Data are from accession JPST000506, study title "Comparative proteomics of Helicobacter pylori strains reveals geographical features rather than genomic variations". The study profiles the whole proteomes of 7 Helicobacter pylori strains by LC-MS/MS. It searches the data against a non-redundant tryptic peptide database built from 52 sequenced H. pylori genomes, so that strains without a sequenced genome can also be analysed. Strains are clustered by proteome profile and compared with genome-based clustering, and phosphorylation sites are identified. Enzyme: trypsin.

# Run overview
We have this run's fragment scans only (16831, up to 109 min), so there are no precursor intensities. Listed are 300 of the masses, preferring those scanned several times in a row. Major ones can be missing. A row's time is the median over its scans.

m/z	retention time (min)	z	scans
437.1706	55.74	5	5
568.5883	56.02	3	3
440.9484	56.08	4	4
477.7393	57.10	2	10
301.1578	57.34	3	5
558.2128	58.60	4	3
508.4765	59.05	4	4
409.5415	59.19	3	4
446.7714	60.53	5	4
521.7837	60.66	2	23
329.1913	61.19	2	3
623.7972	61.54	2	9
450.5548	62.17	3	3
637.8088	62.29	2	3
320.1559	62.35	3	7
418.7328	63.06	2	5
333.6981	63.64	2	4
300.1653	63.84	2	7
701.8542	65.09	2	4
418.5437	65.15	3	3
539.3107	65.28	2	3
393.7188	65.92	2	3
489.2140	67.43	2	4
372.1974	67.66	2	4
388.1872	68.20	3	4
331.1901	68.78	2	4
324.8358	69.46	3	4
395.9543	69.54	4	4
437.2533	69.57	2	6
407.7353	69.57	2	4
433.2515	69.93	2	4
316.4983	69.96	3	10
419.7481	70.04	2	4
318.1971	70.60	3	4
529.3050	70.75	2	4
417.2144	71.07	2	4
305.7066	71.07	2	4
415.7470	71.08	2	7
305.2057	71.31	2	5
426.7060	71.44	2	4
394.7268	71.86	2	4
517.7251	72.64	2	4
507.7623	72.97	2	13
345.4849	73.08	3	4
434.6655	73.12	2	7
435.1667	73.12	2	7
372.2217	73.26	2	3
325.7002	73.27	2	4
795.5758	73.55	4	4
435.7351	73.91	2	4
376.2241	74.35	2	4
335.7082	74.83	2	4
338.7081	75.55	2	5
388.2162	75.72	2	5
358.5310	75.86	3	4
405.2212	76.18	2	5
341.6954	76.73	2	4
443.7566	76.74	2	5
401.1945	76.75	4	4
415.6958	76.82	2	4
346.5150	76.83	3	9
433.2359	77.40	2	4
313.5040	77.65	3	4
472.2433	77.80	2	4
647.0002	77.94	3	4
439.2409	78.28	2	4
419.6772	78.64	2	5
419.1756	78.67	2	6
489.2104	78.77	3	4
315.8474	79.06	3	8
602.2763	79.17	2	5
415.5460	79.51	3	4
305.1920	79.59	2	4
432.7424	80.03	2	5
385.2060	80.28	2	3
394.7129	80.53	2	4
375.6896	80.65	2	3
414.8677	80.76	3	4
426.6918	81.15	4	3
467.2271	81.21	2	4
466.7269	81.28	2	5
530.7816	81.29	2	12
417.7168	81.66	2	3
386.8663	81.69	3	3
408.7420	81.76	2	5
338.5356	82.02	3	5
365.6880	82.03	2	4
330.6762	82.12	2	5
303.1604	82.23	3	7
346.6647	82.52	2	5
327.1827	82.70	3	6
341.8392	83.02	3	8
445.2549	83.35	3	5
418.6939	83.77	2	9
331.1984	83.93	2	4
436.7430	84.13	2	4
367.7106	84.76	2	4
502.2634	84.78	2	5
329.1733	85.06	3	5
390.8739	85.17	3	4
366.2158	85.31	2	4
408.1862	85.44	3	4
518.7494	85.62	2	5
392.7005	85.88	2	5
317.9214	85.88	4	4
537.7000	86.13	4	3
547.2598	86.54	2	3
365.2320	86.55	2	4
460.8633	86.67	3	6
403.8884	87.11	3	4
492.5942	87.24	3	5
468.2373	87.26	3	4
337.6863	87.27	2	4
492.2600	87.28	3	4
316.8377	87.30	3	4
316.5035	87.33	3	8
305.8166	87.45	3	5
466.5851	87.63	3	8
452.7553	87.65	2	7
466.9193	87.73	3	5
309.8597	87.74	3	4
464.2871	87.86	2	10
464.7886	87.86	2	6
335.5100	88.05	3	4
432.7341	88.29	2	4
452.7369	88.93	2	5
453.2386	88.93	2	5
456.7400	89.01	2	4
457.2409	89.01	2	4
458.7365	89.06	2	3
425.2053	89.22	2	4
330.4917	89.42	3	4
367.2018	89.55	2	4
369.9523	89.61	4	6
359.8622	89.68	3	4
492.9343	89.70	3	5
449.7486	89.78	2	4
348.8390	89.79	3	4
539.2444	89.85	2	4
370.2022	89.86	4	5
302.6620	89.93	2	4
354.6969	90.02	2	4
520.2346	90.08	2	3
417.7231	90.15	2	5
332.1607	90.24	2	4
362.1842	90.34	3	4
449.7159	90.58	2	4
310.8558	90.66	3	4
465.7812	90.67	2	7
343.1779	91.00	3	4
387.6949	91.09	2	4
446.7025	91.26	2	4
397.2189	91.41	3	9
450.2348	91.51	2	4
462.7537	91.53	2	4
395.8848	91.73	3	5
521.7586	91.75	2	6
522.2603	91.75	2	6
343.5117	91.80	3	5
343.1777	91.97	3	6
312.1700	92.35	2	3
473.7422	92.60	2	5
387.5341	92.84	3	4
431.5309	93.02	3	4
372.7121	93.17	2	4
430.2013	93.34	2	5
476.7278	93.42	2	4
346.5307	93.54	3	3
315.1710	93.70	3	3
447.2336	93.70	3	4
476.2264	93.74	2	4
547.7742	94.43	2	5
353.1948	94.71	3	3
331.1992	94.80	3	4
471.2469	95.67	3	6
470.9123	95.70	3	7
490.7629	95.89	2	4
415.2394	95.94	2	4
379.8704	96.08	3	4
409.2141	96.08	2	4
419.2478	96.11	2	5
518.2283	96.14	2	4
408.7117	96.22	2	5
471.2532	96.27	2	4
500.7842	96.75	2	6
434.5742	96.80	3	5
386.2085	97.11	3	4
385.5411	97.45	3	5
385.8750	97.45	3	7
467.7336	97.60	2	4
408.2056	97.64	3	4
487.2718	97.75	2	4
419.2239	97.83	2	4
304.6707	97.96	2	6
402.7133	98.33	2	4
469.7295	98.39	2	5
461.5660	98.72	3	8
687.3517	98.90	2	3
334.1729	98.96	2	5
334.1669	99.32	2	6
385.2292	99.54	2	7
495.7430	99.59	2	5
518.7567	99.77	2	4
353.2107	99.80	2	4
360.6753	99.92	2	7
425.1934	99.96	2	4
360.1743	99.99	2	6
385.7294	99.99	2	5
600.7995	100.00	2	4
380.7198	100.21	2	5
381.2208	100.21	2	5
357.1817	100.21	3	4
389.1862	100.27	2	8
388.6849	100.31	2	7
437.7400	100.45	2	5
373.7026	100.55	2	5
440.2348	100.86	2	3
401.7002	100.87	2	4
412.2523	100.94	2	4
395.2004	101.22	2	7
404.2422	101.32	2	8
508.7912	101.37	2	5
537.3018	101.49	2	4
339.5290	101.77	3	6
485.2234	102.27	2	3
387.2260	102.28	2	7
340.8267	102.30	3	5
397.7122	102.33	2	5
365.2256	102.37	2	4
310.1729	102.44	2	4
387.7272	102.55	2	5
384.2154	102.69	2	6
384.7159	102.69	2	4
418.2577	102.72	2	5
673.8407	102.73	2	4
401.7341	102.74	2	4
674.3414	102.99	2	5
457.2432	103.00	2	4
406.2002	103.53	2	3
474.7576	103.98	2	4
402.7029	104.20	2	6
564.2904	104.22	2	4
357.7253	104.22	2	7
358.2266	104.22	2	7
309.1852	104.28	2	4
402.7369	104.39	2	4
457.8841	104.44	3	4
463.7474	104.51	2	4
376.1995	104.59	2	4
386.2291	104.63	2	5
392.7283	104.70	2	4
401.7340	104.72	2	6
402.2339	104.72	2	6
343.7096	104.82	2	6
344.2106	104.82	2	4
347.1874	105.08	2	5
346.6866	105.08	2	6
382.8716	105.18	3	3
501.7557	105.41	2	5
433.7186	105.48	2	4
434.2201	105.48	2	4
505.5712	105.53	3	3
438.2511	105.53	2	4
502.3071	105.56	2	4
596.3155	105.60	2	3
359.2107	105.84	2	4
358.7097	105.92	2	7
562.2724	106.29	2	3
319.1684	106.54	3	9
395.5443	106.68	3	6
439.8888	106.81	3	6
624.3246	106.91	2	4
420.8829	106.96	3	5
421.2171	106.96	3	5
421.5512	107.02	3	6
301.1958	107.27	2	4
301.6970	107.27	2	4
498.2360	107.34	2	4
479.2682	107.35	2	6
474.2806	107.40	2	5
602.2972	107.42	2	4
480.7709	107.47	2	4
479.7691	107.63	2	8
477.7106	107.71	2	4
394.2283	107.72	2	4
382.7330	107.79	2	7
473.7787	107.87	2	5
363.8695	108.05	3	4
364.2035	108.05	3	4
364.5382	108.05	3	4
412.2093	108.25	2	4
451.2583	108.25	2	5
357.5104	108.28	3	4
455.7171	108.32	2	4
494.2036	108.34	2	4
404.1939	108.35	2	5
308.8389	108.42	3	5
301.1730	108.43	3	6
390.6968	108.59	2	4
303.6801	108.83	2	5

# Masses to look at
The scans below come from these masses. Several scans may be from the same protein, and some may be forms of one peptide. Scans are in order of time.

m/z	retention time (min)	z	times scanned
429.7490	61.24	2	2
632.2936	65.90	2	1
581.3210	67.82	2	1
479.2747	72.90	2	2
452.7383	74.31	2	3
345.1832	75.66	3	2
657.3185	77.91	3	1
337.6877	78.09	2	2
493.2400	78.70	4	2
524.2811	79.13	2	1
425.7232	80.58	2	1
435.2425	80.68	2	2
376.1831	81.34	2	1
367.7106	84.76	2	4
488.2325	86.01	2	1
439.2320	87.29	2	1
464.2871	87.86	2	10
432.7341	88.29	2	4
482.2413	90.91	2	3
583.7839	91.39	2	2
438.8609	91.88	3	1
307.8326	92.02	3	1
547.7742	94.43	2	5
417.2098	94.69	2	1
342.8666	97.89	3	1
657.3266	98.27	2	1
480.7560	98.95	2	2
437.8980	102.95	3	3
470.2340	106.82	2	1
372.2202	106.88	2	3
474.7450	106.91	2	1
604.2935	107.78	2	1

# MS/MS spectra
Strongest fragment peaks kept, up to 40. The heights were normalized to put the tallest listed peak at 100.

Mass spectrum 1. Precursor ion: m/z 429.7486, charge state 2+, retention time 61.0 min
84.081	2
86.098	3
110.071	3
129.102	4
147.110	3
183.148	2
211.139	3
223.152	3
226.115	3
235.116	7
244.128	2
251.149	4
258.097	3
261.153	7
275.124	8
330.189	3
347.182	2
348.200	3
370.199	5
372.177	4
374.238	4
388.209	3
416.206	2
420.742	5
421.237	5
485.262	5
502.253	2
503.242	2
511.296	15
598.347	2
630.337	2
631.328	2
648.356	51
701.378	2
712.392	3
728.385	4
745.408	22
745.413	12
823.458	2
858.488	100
Ion assignments: 147.110 [y1 +K], 261.153 [y2 +N], 374.238 [y3 +I], 511.296 [y4 +H], 648.356 [y5 +H], 745.413 [y6 +P], 348.200 [b3 +LPH], 485.262 [b4 +H], 598.347 [b5 +I], 712.392 [b6 +N], 129.102 [y1-H2O], 244.128 [y2-NH3], 631.328 [y5-NH3], 728.385 [y6-NH3], 330.189 [b3-H2O], 183.148 [a2], 420.742 [p-H2O^2], 421.237 [p-NH3^2], 858.488 [p], 235.116 [internal-PH], 251.149 [internal-HI], 275.124 [internal-HH], 372.177 [internal-PHH], 388.209 [internal-HHI], 502.253 [internal-HHIN], 84.081 [K-NH3 immonium], 86.098 [L/I immonium], 110.071 [H immonium]
Possible identities:
1. LPHHINK (near certain, 99%)

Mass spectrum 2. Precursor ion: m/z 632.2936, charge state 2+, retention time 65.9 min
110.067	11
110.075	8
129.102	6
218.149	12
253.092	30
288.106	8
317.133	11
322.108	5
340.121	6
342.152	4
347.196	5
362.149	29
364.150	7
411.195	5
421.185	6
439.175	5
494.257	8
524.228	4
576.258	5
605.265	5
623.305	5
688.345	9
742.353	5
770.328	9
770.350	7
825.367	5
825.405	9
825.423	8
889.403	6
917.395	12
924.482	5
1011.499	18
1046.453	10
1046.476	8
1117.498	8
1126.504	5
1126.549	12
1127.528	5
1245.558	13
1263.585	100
Ion assignments: 218.149 [y2 +AK], 347.196 [y3 +E], 494.257 [y4 +F], 688.345 [y6 +GH], 825.405 [y7 +H], 924.482 [y8 +V], 1011.499 [y9 +S], 1126.549 [y10 +D], 253.092 [b2 +HD], 340.121 [b3 +S], 576.258 [b5 +VH], 770.328 [b7 +GH], 917.395 [b8 +F], 1046.453 [b9 +E], 1117.498 [b10 +A], 129.102 [y1-H2O], 322.108 [b3-H2O], 421.185 [b4-H2O], 623.305 [p-H2O^2], 1263.585 [p]
Possible identities:
1. HDSVHGHFEAK (near certain, 99%)

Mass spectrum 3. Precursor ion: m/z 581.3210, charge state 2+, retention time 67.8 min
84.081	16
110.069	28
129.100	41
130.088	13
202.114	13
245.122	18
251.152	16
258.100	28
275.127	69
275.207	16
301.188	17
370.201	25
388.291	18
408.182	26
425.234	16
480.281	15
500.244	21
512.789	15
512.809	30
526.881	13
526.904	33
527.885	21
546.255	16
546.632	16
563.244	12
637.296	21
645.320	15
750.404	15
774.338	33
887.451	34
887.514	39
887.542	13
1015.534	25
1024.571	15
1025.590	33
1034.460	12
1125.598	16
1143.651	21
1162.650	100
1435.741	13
Ion assignments: 275.207 [y2 +KK], 388.291 [y3 +L], 887.514 [y7], 1024.571 [y8 +H], 512.789 [y8^2], 275.127 [b2 +HH], 645.320 [b5 +LEQ], 774.338 [b6 +E], 887.451 [b7 +L], 1015.534 [b8 +K], 130.088 [y1-NH3], 370.201 [b3-H2O], 84.081 [K-NH3 immonium], 110.069 [H immonium]
Possible identities:
1. HHLEQELKK (near certain, 99%)

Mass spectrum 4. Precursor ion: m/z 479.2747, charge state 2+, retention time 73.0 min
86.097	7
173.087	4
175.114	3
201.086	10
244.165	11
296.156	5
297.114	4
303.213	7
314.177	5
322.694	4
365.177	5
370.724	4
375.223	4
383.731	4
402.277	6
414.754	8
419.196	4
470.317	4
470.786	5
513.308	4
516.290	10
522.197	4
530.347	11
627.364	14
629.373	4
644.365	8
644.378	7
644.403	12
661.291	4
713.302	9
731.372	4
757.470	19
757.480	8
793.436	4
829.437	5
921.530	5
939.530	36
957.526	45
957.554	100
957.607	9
Ion assignments: 303.213 [y2 +RK], 402.277 [y3 +V], 530.347 [y4 +Q], 644.378 [y5 +N], 322.694 [y5^2], 757.470 [y6 +L], 414.754 [y7^2 +A], 201.086 [b2 +EA], 314.177 [b3 +L], 513.308 [y4-NH3], 627.364 [y5-NH3], 370.724 [y6-NH3^2], 296.156 [b3-H2O], 793.436 [b7-H2O], 86.097 [L/I immonium]
Possible identities:
1. EALNQVRK (near certain, 99%)

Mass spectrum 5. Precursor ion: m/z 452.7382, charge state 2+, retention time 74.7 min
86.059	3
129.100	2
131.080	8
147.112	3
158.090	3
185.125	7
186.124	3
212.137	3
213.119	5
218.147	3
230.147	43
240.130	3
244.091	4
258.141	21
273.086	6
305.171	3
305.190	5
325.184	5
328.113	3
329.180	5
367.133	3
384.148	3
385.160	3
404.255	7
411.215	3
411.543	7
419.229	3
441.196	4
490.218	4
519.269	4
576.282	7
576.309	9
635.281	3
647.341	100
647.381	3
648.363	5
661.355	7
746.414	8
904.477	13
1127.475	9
Ion assignments: 147.112 [y1 +K], 218.147 [y2 +A], 404.255 [y4 +VS], 519.269 [y5 +D], 576.309 [y6 +G], 647.341 [y7 +A], 746.414 [y8 +V], 258.141 [b2 +[Carbamidomethyl]-TV], 329.180 [b3 +A], 129.100 [y1-H2O], 240.130 [b2-H2O], 131.080 [a1], 230.147 [a2], 244.091 [internal-AGD]
Possible identities:
1. [Carbamidomethyl]-TVAGDVSAK (likely, 80%)

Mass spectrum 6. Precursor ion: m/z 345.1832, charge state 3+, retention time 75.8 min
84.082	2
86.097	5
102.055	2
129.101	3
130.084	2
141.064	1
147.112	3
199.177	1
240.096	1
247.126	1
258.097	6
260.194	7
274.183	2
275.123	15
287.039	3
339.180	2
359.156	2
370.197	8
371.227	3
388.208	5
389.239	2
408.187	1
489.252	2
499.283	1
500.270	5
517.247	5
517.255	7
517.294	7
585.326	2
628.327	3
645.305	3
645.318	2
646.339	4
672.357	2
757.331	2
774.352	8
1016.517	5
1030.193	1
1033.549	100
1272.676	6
Relative to scan 3, the neutral mass is about 128.10 Da lighter. The peaks in common include scan 3's b2, b5 and b6. Moved by the same mass: that scan's y2 to 147.112 (y1 here), y3 to 260.194 (y2 here).
Ion assignments: 147.112 [y1 +K], 260.194 [y2 +L], 389.239 [y3 +E], 517.294 [y4 +Q], 646.339 [y5 +E], 275.123 [b2 +HH], 388.208 [b3 +L], 517.255 [b4 +E], 645.305 [b5 +Q], 774.352 [b6 +E], 129.101 [y1-H2O], 130.084 [y1-NH3], 371.227 [y3-H2O], 499.283 [y4-H2O], 500.270 [y4-NH3], 628.327 [y5-H2O], 370.197 [b3-H2O], 757.331 [b6-NH3], 247.126 [a2], 489.252 [a4], 339.180 [p-H2O^3], 86.097 [L/I immonium], 102.055 [E immonium]
Possible identities:
1. HHLEQELK (near certain, 99%)

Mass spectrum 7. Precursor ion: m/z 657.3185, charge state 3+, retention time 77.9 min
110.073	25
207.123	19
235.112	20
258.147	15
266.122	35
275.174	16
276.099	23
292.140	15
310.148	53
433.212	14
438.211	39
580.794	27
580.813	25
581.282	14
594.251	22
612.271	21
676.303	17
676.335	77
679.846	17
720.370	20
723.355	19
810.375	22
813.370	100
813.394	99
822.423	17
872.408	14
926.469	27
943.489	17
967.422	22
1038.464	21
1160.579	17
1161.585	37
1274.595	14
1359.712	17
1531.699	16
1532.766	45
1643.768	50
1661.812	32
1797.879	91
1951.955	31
Ion assignments: 676.335 [y6], 813.394 [y7 +H], 926.469 [y8 +I], 1160.579 [y10 +PH], 580.794 [y10^2], 679.846 [y12^2 +PT], 723.355 [y13^2 +S], 1532.766 [y14 +S], 1797.879 [y16 +HQ], 310.148 [b3 +TAH], 438.211 [b4 +Q], 612.271 [b6 +SS], 810.375 [b8 +PT], 1643.768 [y15-NH3], 292.140 [b3-H2O], 110.073 [H immonium]
Possible identities:
1. TAHQSSPTPHIHSSPTER (near certain, 99%)

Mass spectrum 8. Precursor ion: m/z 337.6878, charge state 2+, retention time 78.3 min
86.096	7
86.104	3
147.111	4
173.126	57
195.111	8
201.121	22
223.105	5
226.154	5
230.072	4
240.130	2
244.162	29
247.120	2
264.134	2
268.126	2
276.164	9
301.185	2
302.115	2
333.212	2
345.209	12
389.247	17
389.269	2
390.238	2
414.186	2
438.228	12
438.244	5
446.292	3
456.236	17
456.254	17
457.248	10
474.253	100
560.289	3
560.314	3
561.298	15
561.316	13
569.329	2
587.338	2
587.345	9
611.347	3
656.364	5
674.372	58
Ion assignments: none made
Possible identities: not identified

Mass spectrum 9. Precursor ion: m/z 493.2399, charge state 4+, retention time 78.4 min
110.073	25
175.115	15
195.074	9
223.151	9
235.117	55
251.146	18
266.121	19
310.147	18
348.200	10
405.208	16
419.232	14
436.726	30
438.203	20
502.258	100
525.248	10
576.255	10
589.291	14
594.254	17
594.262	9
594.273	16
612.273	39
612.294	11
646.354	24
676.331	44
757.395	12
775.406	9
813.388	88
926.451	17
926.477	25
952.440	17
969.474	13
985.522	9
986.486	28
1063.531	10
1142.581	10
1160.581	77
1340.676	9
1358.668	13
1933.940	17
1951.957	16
The same neutral mass as scan 7, in a different charge state. Recurring here: scan 7's b3, b4, b6, y6, y7, y8 and y10.
Ion assignments: 405.208 [y3 +TER], 502.258 [y4 +P], 589.291 [y5 +S], 676.331 [y6 +S], 813.388 [y7 +H], 926.477 [y8 +I], 1063.531 [y9 +H], 1160.581 [y10 +P], 1358.668 [y12 +PT], 310.147 [b3 +TAH], 438.203 [b4 +Q], 525.248 [b5 +S], 612.273 [b6 +S], 1142.581 [y10-H2O], 1340.676 [y12-H2O], 926.451 [y17-NH3^2], 594.262 [b6-H2O], 235.117 [internal-PH], 348.200 [internal-PHI], 110.073 [H immonium]
Possible identities:
1. TAHQSSPTPHIHSSPTER (near certain, 99%)

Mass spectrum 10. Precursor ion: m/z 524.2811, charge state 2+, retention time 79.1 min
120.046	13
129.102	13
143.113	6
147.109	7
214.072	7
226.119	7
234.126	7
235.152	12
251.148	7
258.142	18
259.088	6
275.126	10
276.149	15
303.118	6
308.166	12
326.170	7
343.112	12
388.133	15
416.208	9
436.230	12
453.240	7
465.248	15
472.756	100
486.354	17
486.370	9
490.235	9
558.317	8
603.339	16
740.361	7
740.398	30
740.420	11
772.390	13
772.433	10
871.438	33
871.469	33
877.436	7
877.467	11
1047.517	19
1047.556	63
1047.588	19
Ion assignments: none made
Possible identities: no peptide assigned

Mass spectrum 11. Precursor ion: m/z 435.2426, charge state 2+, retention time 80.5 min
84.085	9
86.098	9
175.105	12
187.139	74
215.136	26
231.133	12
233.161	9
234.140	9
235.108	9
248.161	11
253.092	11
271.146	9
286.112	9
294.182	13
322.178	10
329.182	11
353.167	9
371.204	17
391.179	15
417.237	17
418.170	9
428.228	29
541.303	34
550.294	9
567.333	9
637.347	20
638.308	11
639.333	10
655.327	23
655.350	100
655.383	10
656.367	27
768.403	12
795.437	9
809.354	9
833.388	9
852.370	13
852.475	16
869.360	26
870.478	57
Ion assignments: 234.140 [y2 +SK], 371.204 [y3 +H], 428.228 [y4 +G], 541.303 [y5 +I], 655.350 [y6 +N], 215.136 [b2 +TL], 329.182 [b3 +N], 637.347 [y6-H2O], 86.098 [L/I immonium]
Possible identities:
1. TLNIGHSK (near certain, 98%)

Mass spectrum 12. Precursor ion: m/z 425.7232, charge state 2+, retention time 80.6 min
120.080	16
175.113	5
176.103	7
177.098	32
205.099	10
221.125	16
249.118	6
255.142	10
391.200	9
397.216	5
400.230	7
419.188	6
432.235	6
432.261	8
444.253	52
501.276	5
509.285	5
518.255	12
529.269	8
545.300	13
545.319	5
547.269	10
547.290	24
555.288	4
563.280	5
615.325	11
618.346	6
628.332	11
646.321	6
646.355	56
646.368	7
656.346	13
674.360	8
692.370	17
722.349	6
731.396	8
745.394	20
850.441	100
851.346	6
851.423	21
Ion assignments: 432.261 [y3 +REK], 547.290 [y4 +D], 646.355 [y5 +V], 397.216 [y6^2 +F], 205.099 [b2 +GF], 419.188 [b4 +VD], 529.269 [y4-H2O], 628.332 [y5-H2O], 391.200 [a4], 850.441 [p], 120.080 [F immonium]
Possible identities:
1. GFVDREK (very likely, 95%)

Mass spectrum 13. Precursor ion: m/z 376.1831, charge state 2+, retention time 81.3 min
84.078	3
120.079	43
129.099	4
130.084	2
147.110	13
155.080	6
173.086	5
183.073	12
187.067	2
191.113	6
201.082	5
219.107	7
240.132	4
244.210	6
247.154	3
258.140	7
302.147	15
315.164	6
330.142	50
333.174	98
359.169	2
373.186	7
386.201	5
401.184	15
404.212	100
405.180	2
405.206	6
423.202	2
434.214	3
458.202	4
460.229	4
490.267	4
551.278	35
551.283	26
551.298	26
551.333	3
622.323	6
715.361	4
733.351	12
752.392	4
Ion assignments: 147.110 [y1 +K], 333.174 [y3 +GE], 404.212 [y4 +A], 551.283 [y5 +F], 622.323 [y6 +A], 258.140 [y2-H2O], 315.164 [y3-H2O], 386.201 [y4-H2O], 183.073 [b2-H2O], 330.142 [b3-H2O], 401.184 [b4-H2O], 458.202 [b5-H2O], 120.079 [F immonium]
Possible identities:
1. EAFAGEK (very likely, 95%)

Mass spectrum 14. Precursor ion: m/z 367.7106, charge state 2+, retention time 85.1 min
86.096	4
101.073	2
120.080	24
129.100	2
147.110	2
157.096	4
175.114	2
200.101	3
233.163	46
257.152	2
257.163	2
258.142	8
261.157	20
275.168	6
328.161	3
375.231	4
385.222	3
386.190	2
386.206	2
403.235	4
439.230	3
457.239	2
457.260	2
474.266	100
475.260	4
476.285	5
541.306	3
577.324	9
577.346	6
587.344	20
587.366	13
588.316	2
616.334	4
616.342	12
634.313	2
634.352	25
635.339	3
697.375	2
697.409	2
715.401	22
Ion assignments: 375.231 [y3 +SLR], 577.324 [y5 +TT], 634.352 [y6 +G], 157.096 [b2 +VG], 258.142 [b3 +T], 616.342 [y6-H2O], 129.100 [a2], 86.096 [L/I immonium]
Possible identities:
1. VGTTSLR at M+1 (very likely, 95%)

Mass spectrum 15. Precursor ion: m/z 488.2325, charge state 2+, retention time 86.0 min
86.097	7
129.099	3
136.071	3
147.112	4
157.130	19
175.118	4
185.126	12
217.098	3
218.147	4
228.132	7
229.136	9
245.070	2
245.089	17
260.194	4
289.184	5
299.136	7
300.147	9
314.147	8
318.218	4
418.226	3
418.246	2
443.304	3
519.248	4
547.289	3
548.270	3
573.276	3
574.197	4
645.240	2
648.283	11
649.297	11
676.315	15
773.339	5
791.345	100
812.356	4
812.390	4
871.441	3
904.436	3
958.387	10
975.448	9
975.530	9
Ion assignments: 147.112 [y1 +K], 218.147 [y2 +A], 289.184 [y3 +A], 418.226 [y4 +E], 676.315 [y6 +EE], 791.345 [y7 +D], 904.436 [y8 +L], 185.126 [b2 +AL], 773.339 [y7-H2O], 157.130 [a2], 86.097 [L/I immonium]
Possible identities:
1. ALDEEEAAK (near certain, 99%)

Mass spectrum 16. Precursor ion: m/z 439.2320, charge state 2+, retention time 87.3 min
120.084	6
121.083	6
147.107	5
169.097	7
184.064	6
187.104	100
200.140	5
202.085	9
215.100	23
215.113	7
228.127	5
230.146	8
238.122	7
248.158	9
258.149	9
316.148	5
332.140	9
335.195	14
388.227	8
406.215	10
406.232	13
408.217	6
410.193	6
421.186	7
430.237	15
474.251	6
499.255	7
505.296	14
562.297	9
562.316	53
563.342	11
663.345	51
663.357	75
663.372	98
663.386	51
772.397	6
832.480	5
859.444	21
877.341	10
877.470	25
Ion assignments: 248.158 [y2 +TK], 335.195 [y3 +S], 406.232 [y4 +A], 505.296 [y5 +V], 562.316 [y6 +G], 663.372 [y7 +T], 215.100 [b2 +DV], 316.148 [b3 +T], 230.146 [y2-H2O], 388.227 [y4-H2O], 187.104 [a2], 430.237 [p-H2O^2]
Possible identities:
1. DVTGVASTK (near certain, 99%)

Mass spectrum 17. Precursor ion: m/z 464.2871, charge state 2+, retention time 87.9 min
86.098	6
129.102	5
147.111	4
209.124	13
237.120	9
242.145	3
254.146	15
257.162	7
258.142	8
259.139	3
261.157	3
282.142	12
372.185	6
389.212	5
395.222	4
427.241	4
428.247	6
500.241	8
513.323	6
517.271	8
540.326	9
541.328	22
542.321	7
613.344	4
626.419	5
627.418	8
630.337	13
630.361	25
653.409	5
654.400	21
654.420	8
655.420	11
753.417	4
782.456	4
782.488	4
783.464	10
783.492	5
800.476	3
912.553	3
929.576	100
Ion assignments: 147.111 [y1 +K], 427.241 [b4], 540.326 [b5 +L], 653.409 [b6 +I], 129.102 [y1-H2O], 257.162 [y2-H2O], 258.142 [y2-NH3], 86.098 [L/I immonium]
Possible identities:
1. GRNVLIQK (very likely, 90%)

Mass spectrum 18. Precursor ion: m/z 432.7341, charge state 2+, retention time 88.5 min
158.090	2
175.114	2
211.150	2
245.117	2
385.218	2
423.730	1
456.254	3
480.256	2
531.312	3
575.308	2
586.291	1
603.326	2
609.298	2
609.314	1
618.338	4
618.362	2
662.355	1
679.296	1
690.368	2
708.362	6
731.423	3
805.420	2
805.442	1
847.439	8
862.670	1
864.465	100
Ion assignments: 480.256 [y4], 609.298 [y5 +E], 708.362 [y6 +V], 385.218 [b3 +RVE], 456.254 [b4 +A], 603.326 [b5 +F], 690.368 [b6 +S], 158.090 [y1-NH3], 586.291 [b5-NH3], 423.730 [p-H2O^2], 864.465 [p]
Possible identities:
1. RVEAFSR (very likely, 90%)

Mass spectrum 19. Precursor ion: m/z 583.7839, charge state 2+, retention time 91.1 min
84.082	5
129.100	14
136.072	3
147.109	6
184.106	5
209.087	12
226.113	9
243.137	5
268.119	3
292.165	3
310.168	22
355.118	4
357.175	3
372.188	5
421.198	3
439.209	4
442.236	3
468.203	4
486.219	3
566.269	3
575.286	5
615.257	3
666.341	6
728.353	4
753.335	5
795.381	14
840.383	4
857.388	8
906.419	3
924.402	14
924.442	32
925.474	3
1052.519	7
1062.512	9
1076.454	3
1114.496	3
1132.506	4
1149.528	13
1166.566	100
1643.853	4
Ion assignments: 147.109 [y1 +K], 439.209 [y3 +EY], 666.341 [y5 +NL], 795.381 [y6 +E], 1052.519 [y8 +KE], 372.188 [b3 +NKE], 728.353 [b6 +ENL], 857.388 [b7 +E], 129.100 [y1-H2O], 292.165 [y2-H2O], 906.419 [y7-H2O], 226.113 [b2-NH3], 1166.566 [p], 357.175 [internal-ENL], 486.219 [internal-EENL], 136.072 [Y immonium]
Possible identities:
1. NKEENLEYK (near certain, 99%)

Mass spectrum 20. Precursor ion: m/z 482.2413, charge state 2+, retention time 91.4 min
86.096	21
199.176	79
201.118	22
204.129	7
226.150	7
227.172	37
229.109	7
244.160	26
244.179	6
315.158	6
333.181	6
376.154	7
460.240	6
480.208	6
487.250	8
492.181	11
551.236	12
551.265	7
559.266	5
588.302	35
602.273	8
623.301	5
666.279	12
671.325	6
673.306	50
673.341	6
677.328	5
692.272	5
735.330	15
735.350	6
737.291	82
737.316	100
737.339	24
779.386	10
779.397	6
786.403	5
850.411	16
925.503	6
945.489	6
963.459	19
Ion assignments: 333.181 [y2 +E[Carbamidomethyl]K], 480.208 [y3 +M[Oxidation]], 666.279 [y5 +DA], 737.316 [y6 +A], 850.411 [y7 +I], 227.172 [b2 +LI], 487.250 [y4-CH4SO], 786.403 [y7-CH4SO], 86.096 [L/I immonium]
Possible identities:
1. LIADAM[Oxidation]E[Carbamidomethyl]K (toss-up, 60%)
2. LIADAM[Oxidation]EK[Carbamidomethyl] (long shot, 10%)

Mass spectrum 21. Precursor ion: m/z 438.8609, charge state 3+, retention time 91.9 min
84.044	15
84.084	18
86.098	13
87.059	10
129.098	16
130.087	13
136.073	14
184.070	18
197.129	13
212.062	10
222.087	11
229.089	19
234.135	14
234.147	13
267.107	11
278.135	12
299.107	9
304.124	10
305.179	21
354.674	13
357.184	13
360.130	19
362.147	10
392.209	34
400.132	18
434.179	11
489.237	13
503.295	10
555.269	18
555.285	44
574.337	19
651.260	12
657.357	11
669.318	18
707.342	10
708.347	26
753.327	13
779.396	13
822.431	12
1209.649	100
Ion assignments: 234.147 [y2 +SK], 305.179 [y3 +A], 392.209 [y4 +S], 555.285 [y5 +Y], 278.135 [y5^2], 669.318 [y6 +N], 229.089 [b2 +[Carbamidomethyl]-GN], 360.130 [b3 +M], 130.087 [y1-NH3], 753.327 [y7-NH3], 212.062 [b2-NH3], 400.132 [b4-NH3], 84.044 [Q-NH3 immonium], 136.073 [Y immonium]
Possible identities:
1. [Carbamidomethyl]-GNMGQTNYSASK (likely, 70%)

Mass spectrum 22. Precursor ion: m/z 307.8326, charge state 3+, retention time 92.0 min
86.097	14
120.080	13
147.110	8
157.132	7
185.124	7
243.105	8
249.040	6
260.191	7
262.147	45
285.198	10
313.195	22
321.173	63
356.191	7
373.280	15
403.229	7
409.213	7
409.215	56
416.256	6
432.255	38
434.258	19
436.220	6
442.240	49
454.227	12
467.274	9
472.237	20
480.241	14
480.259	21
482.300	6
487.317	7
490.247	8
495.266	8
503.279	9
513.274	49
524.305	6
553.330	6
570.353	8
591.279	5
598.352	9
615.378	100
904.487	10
Relative to scan 18, this peptide measures about 57.02 Da heavier. Recurring here: scan 18's y4. Moved by the same mass: that scan's b3 to 442.240, b4 to 513.274.
Ion assignments: 262.147 [y2 +SR], 409.215 [y3 +F], 480.259 [y4 +A], 313.195 [b2 +[Carbamidomethyl]-RV], 442.240 [b3 +E], 513.274 [b4 +A], 591.279 [y5-H2O], 495.266 [b4-H2O], 285.198 [a2], 120.080 [F immonium]
Possible identities:
1. [Carbamidomethyl]-RVEAFSR (toss-up, 60%)

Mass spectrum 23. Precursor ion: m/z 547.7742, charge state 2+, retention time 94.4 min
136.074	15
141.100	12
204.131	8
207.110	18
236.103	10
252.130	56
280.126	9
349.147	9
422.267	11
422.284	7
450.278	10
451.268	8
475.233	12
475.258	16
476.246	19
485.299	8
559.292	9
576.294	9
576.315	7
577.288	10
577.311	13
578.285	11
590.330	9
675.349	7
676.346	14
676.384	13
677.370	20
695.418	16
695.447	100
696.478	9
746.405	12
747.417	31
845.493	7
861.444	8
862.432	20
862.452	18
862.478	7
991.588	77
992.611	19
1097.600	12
Ion assignments: 204.131 [y2 +GK], 475.258 [y5 +PSS], 576.294 [y6 +T], 675.349 [y7 +V], 746.405 [y8 +A], 349.147 [b3 +AYN], 207.110 [a2], 136.074 [Y immonium]
Possible identities:
1. AYNAVTPSSGK (very likely, 90%)

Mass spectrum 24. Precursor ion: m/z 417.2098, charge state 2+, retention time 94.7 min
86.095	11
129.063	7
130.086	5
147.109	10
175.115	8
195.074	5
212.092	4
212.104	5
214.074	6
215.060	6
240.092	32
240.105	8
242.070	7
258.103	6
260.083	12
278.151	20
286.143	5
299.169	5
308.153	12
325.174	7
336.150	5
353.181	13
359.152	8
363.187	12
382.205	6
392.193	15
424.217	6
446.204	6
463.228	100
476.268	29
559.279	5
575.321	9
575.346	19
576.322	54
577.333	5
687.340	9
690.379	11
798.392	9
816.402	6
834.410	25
Ion assignments: 278.151 [y2 +MK], 392.193 [y3 +N], 463.228 [y4 +A], 576.322 [y5 +I], 130.086 [y1-NH3], 446.204 [y4-NH3], 687.340 [y6-NH3], 353.181 [b3-H2O], 424.217 [b4-H2O], 299.169 [internal-IAN], 86.095 [L/I immonium]
Possible identities:
1. EQIANMK (very likely, 85%)

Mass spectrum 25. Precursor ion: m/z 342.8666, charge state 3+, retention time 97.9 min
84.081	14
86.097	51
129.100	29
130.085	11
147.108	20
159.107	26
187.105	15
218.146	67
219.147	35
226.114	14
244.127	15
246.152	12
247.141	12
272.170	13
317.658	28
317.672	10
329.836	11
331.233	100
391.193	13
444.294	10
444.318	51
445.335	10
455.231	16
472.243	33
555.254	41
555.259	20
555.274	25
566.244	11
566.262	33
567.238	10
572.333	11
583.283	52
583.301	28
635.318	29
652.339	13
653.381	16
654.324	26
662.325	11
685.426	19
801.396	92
Ion assignments: 218.146 [y2 +AK], 331.233 [y3 +I], 444.318 [y4 +L], 244.127 [b2 +KD], 455.231 [b4 +PN], 583.283 [b5 +Q], 129.100 [y1-H2O], 130.085 [y1-NH3], 566.262 [b5-NH3], 84.081 [K-NH3 immonium], 86.097 [L/I immonium]
Possible identities:
1. KDPNQLIAK (near certain, 99%)

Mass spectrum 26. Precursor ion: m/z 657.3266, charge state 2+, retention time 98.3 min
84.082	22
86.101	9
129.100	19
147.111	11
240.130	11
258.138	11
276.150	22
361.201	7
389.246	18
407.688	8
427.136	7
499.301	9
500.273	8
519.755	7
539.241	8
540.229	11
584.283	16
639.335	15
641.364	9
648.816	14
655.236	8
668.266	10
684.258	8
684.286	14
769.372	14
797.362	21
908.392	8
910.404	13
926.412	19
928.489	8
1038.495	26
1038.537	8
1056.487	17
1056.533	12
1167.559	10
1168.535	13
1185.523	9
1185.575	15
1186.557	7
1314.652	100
Ion assignments: 147.111 [y1 +K], 276.150 [y2 +E], 389.246 [y3 +L], 1056.533 [y8], 1185.575 [y9 +E], 684.286 [b5], 797.362 [b6 +L], 1038.495 [b8 +QL], 519.755 [b8^2], 1167.559 [b9 +E], 584.283 [b9^2], 499.301 [y4-H2O], 500.273 [y4-NH3], 1168.535 [y9-NH3], 240.130 [b2-H2O], 908.392 [b7-NH3], 769.372 [a6], 648.816 [p-NH3^2], 540.229 [internal-EC[Carbamidomethyl]HL], 84.082 [K-NH3 immonium]
Possible identities:
1. KEEC[Carbamidomethyl]HLQLEK (near certain, 99%)

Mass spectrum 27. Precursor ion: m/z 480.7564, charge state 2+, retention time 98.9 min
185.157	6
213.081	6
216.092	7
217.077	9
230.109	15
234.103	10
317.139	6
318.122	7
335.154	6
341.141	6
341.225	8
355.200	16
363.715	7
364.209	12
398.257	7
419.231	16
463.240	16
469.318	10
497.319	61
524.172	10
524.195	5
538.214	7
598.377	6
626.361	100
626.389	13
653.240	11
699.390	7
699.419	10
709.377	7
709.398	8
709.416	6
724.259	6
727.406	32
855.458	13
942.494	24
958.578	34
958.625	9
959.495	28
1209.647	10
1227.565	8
Ion assignments: 335.154 [y3 +TQS], 341.225 [b3 +RAL], 398.257 [b4 +G], 497.319 [b5 +V], 626.361 [b6 +E], 727.406 [b7 +T], 364.209 [b7^2], 855.458 [b8 +Q], 709.398 [b7-H2O], 355.200 [b7-H2O^2], 419.231 [b8-H2O^2]
Possible identities:
1. RALGVETQS (near certain, 99%)

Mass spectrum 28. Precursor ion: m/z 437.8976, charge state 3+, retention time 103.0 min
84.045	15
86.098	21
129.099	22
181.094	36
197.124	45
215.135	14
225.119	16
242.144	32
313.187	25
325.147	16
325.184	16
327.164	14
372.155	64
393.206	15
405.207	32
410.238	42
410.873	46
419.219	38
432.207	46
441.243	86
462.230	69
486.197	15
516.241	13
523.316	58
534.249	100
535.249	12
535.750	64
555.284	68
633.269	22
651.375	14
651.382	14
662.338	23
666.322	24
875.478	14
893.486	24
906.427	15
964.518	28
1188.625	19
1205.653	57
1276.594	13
Ion assignments: none made
Possible identities: unassigned

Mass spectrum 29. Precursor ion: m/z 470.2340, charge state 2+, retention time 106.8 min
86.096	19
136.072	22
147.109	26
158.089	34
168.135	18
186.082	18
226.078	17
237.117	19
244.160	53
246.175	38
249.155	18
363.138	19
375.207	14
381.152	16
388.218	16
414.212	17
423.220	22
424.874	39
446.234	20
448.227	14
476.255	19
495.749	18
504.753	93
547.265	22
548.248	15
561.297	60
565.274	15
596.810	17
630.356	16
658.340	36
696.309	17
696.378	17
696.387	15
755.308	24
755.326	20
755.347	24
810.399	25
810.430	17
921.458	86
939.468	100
Ion assignments: 375.207 [y3 +MPK], 696.387 [y6 +HIA], 810.430 [y7 +N], 381.152 [b3 +ENH], 565.274 [b5 +IA], 696.309 [b6 +M], 363.138 [b3-H2O], 547.265 [b5-H2O], 548.248 [b5-NH3], 939.468 [p], 86.096 [L/I immonium]
Possible identities:
1. ENHIAMPK (near certain, 99%)

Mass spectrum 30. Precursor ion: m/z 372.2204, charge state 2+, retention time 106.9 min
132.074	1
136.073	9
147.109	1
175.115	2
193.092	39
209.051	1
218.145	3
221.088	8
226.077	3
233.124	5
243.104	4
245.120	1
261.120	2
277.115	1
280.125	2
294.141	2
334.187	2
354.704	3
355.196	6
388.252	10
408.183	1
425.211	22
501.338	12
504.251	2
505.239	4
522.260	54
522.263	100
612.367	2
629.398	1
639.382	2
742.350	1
Ion assignments: 388.252 [y4], 501.338 [y5 +L], 629.398 [y6 +Q], 243.104 [b2 +NQ], 612.367 [y6-NH3]
Possible identities:
1. NQLGLAK (very likely, 90%)

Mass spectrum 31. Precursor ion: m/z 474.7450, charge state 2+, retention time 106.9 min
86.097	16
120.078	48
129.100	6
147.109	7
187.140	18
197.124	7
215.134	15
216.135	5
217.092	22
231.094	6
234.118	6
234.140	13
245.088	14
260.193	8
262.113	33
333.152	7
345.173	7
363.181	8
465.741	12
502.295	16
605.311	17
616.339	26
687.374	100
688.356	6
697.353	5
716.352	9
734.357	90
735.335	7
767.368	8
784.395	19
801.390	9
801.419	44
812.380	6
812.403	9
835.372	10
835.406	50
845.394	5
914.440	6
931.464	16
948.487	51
Ion assignments: 147.109 [y1 +K], 260.193 [y2 +L], 502.295 [y4 +NQ], 616.339 [y5 +N], 687.374 [y6 +A], 801.419 [y7 +N], 262.113 [b2 +FN], 333.152 [b3 +A], 129.100 [y1-H2O], 784.395 [y7-NH3], 245.088 [b2-NH3], 234.118 [a2], 465.741 [p-H2O^2], 948.487 [p], 86.097 [L/I immonium], 120.078 [F immonium]
Possible identities:
1. FNANNQLK (near certain, 99%)

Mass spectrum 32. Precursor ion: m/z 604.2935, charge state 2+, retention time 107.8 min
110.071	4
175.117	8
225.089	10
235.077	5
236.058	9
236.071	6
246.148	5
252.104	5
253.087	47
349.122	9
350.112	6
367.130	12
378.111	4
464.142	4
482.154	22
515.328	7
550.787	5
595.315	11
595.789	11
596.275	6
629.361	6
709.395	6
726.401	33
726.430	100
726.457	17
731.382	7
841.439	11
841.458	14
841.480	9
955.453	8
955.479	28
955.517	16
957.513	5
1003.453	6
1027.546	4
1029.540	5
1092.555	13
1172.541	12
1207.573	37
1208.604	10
Ion assignments: 175.117 [y1 +R], 246.148 [y2 +A], 515.328 [y5 +GLV], 629.361 [y6 +N], 726.430 [y7 +P], 841.458 [y8 +D], 955.479 [y9 +N], 1092.555 [y10 +H], 253.087 [b2 +DH], 367.130 [b3 +N], 482.154 [b4 +D], 709.395 [y7-NH3], 235.077 [b2-H2O], 349.122 [b3-H2O], 350.112 [b3-NH3], 464.142 [b4-H2O], 595.789 [p-NH3^2], 1207.573 [p], 252.104 [internal-HN], 110.071 [H immonium]
Possible identities:
1. DHNDPNGLVAR (near certain, 99%)

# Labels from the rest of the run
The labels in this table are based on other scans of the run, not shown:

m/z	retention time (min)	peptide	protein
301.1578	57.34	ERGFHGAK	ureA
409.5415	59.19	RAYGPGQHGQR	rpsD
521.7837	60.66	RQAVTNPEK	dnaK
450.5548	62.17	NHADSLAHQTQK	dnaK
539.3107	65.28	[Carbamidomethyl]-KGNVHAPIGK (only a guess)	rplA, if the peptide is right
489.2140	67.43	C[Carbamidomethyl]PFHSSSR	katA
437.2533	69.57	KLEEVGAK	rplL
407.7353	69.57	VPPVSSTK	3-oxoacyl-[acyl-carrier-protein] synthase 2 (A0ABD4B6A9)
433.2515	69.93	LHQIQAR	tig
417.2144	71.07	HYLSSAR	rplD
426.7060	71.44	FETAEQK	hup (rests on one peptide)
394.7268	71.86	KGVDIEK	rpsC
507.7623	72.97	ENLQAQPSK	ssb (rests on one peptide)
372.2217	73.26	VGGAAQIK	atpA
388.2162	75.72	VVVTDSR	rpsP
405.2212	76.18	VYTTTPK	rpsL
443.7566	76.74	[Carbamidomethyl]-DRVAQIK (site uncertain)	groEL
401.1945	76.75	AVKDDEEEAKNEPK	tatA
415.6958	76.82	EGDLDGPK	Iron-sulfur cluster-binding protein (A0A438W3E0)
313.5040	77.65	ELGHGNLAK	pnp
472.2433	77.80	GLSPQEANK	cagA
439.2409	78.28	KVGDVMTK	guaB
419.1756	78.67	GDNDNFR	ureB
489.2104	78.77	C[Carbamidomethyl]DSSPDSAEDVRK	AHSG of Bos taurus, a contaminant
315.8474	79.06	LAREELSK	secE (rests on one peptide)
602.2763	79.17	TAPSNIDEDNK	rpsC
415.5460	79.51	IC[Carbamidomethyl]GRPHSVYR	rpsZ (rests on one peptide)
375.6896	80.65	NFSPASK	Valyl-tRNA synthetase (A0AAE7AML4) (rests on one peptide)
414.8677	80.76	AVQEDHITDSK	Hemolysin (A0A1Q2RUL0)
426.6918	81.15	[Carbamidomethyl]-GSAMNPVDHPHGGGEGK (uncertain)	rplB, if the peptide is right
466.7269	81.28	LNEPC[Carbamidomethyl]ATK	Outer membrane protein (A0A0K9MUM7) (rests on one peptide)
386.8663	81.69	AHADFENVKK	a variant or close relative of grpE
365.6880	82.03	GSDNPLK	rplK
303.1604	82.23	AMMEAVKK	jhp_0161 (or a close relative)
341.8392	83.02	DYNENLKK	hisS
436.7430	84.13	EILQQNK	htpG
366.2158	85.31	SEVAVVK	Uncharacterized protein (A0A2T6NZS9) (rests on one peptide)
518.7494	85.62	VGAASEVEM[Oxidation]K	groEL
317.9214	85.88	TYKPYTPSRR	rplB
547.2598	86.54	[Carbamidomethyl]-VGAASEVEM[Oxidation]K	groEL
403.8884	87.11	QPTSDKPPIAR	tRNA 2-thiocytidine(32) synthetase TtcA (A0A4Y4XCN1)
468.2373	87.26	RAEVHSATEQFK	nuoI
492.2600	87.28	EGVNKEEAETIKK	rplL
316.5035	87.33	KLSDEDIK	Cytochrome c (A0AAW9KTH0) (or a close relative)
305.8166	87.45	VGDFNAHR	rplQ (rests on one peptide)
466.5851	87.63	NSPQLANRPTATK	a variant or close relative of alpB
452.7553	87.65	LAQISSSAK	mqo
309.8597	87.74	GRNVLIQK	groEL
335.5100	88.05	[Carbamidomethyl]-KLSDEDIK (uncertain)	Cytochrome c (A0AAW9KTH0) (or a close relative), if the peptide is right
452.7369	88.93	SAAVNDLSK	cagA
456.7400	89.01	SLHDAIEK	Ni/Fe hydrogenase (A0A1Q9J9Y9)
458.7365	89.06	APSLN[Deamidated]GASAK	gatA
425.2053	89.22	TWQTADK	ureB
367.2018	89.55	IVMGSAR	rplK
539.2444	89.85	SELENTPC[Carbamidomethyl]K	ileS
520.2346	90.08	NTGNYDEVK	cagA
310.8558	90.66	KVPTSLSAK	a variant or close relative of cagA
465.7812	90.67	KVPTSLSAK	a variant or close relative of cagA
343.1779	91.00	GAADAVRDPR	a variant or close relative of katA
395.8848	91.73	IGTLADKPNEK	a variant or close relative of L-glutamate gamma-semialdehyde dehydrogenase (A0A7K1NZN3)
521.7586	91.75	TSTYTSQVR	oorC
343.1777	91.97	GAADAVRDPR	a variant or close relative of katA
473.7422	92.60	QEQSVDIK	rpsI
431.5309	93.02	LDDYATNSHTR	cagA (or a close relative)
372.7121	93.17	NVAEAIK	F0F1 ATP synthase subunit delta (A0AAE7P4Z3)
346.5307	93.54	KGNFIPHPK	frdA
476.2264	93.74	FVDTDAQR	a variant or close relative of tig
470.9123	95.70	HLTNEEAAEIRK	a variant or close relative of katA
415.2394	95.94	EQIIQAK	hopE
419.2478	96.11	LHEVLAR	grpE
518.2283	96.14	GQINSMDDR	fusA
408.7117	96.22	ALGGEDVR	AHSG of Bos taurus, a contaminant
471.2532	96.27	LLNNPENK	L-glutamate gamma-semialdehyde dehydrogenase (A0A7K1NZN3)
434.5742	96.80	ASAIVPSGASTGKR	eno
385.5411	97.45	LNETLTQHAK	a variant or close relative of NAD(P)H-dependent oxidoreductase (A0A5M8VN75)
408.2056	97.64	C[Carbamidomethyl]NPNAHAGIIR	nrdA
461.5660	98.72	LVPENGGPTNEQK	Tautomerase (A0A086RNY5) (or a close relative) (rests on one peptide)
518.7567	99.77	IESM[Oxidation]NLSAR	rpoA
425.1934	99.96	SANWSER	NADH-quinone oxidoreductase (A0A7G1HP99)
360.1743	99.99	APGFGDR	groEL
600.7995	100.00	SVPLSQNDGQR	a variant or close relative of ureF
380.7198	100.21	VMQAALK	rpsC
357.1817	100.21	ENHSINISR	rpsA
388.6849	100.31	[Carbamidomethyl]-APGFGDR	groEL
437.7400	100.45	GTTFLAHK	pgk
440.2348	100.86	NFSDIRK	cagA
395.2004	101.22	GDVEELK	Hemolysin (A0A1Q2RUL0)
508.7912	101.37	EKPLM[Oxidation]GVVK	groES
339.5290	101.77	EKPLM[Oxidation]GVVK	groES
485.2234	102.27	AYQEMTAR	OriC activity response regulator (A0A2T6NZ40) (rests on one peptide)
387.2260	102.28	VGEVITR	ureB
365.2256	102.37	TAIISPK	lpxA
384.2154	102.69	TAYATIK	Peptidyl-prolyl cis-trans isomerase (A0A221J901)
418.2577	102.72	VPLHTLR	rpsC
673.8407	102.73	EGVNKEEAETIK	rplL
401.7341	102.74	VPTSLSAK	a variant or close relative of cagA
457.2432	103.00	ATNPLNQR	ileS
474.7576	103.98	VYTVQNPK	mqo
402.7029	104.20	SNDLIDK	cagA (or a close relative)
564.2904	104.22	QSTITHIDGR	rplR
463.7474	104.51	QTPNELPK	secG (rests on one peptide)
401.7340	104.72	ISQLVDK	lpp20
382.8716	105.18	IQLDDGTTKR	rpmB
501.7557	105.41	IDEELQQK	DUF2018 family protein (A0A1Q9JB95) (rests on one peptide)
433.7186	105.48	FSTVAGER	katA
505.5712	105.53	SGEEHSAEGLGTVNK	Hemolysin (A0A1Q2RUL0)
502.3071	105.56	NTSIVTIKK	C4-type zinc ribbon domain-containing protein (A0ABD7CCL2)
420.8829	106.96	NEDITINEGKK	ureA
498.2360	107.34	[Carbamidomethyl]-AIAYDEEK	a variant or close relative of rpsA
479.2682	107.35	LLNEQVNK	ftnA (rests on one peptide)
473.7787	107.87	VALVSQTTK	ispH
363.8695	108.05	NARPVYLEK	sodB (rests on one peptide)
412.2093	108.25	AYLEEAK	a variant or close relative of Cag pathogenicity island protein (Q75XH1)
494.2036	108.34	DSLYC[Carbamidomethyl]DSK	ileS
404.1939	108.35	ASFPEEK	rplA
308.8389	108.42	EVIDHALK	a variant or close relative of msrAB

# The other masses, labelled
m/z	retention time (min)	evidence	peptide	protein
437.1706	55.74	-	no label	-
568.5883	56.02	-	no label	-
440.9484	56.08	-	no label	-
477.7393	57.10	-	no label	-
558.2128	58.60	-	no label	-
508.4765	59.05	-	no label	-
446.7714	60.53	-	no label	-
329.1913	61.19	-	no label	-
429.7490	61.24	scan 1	LPHHINK	rpmF
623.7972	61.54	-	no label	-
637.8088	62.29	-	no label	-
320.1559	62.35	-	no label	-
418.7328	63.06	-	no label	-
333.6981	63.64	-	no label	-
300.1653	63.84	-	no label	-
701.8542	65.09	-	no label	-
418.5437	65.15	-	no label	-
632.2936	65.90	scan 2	HDSVHGHFEAK	Glyceraldehyde-3-phosphate dehydrogenase (A0A1A9HC52)
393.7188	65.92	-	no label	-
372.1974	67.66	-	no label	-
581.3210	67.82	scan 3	HHLEQELKK	Peptidase S41 (A0ABD6QXG8)
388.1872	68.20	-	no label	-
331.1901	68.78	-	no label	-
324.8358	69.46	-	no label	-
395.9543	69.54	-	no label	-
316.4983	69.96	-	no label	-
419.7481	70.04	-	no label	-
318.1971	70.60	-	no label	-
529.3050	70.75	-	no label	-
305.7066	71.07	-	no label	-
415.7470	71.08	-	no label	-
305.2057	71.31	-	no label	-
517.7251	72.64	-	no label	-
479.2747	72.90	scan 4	EALNQVRK	ATP-binding protein (A0A2A6XG04)
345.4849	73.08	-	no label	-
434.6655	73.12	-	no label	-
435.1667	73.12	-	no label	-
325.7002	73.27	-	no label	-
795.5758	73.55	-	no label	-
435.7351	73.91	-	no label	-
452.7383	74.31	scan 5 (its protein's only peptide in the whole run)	[Carbamidomethyl]-TVAGDVSAK (uncertain)	Outer membrane protein Omp18 (A0A2T6R3Y4), if the peptide is right (rests on one peptide)
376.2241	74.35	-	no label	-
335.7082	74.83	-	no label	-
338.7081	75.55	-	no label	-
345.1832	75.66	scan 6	HHLEQELK	Peptidase S41 (A0ABD6QXG8)
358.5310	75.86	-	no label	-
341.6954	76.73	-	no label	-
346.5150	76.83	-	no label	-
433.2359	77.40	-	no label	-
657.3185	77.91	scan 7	TAHQSSPTPHIHSSPTER	ftsA
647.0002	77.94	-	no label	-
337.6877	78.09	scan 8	no label	-
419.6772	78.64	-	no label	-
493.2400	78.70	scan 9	TAHQSSPTPHIHSSPTER	ftsA
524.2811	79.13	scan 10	no label	-
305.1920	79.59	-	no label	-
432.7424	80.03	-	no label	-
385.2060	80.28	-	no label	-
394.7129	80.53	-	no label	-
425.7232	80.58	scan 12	GFVDREK	ATP-binding protein (A0A2A6XG04)
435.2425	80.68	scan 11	TLNIGHSK	Glyceraldehyde-3-phosphate dehydrogenase (A0A1A9HC52)
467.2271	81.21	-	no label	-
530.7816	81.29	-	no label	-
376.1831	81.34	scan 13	EAFAGEK	queH
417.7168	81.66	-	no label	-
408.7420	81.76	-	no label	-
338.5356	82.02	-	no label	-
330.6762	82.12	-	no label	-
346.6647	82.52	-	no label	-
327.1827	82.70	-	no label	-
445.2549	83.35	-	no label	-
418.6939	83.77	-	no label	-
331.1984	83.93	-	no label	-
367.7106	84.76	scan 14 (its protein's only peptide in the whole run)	VGTTSLR at M+1	hemC (rests on one peptide)
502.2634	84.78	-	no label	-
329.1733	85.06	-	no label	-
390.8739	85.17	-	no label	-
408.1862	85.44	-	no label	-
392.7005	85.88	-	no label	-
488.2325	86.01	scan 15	ALDEEEAAK	a variant or close relative of DNA 3'-5' helicase (A0A7K1NZC2)
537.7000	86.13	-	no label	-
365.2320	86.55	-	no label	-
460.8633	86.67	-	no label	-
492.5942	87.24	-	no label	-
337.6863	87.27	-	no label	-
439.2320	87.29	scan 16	DVTGVASTK	ftsA
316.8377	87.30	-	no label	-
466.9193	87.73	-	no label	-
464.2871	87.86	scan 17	GRNVLIQK	groEL
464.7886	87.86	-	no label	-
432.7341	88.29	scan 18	RVEAFSR	Peptidase S41 (A0ABD6QXG8)
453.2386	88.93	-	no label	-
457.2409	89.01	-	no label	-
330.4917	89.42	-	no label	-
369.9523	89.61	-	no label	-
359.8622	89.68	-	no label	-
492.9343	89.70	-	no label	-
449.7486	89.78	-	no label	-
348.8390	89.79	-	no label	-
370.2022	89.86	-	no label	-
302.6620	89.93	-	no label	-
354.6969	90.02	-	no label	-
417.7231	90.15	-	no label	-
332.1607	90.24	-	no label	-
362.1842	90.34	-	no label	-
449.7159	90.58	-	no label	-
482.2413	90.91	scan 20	LIADAM[Oxidation]E[Carbamidomethyl]K (uncertain)	groEL, if the peptide is right
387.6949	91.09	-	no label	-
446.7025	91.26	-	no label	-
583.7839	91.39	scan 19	NKEENLEYK	Peptidase S41 (A0ABD6QXG8)
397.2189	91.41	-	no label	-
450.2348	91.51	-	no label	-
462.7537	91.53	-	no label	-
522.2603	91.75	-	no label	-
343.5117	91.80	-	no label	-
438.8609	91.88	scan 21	[Carbamidomethyl]-GNMGQTNYSASK (uncertain)	3-oxoacyl-[acyl-carrier-protein] reductase (A0A2Z2P3V0), if the peptide is right
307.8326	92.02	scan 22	[Carbamidomethyl]-RVEAFSR (uncertain)	Peptidase S41 (A0ABD6QXG8), if the peptide is right
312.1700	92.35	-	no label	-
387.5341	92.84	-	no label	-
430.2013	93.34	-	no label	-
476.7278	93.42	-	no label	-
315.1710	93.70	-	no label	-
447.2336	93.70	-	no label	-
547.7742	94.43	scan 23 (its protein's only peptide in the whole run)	AYNAVTPSSGK	rho (rests on one peptide)
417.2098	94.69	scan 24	EQIANMK	Oxidoreductase (A0AB36KED2)
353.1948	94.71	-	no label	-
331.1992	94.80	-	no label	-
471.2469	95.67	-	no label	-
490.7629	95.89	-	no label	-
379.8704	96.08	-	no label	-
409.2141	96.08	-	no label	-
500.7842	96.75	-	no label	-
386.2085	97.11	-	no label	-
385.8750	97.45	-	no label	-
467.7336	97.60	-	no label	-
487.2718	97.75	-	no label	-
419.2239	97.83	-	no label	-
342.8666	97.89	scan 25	KDPNQLIAK	queH
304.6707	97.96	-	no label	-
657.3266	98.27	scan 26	KEEC[Carbamidomethyl]HLQLEK	ABC transporter ATP-binding protein (A0A2A6T1R5)
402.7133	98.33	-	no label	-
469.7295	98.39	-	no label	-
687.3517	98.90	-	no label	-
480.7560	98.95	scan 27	RALGVETQS	R4 protein (A0AAW8XEC0)
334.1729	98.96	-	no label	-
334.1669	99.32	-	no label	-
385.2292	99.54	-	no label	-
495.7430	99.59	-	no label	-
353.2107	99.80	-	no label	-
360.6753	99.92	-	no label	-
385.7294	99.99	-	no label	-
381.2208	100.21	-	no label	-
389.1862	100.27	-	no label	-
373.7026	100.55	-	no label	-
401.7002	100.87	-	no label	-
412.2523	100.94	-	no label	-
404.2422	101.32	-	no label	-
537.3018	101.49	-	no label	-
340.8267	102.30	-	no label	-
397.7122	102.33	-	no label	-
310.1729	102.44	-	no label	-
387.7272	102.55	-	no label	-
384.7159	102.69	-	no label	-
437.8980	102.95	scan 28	no label	-
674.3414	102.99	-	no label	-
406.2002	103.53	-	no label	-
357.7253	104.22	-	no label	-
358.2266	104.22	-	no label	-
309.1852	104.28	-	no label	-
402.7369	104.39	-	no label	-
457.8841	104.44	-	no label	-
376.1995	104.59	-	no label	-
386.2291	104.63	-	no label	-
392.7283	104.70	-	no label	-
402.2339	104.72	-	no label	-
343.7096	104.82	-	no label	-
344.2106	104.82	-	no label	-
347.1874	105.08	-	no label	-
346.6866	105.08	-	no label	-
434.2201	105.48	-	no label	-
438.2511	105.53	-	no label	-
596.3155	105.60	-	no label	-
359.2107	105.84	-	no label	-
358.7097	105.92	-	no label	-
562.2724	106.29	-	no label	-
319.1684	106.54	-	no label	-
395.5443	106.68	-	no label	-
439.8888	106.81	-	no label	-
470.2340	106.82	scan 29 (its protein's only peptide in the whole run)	ENHIAMPK	Integral membrane protein (A0A238GTW8) (rests on one peptide)
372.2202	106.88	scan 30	NQLGLAK	ymxG
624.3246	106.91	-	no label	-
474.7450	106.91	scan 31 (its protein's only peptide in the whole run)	FNANNQLK	AAA family ATPase (A0A3N5CPK3) (rests on one peptide)
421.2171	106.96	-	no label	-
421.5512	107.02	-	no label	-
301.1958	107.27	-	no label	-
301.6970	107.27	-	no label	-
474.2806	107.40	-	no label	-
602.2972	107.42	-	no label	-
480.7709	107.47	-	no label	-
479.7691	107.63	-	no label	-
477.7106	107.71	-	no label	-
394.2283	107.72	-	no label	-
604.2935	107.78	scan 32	DHNDPNGLVAR	cagE
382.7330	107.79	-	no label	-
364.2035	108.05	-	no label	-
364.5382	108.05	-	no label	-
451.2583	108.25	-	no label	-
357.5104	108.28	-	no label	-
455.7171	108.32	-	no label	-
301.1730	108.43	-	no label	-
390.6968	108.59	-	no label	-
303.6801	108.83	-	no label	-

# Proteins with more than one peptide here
- Scans 2 and 11: 2 peptides of Glyceraldehyde-3-phosphate dehydrogenase (AA973_06115, A0A1A9HC52). These scans cover residues 47-57 and 63-70 of its 330 residues.
- Scans 3, 6, 18 and 19: 4 peptides of Peptidase S41 (B0X56_03870, A0ABD6QXG8). These scans cover residues 48-54, 275-283 and 392-400 of its 459 residues. Scan 22 may belong here too.
- Scans 4 and 12: 2 peptides of ATP-binding protein (BB413_01760, A0A2A6XG04). These scans cover residues 127-134 and 184-190 of its 350 residues.
- Scans 7, 9 and 16: 2 peptides of Cell division protein FtsA (ftsA, O25629). These scans cover residues 111-119 and 432-449 of its 492 residues.
- Scans 13 and 25: 2 peptides of Epoxyqueuosine reductase QueH (queH, O24926). These scans cover residues 20-26 and 120-128 of its 368 residues.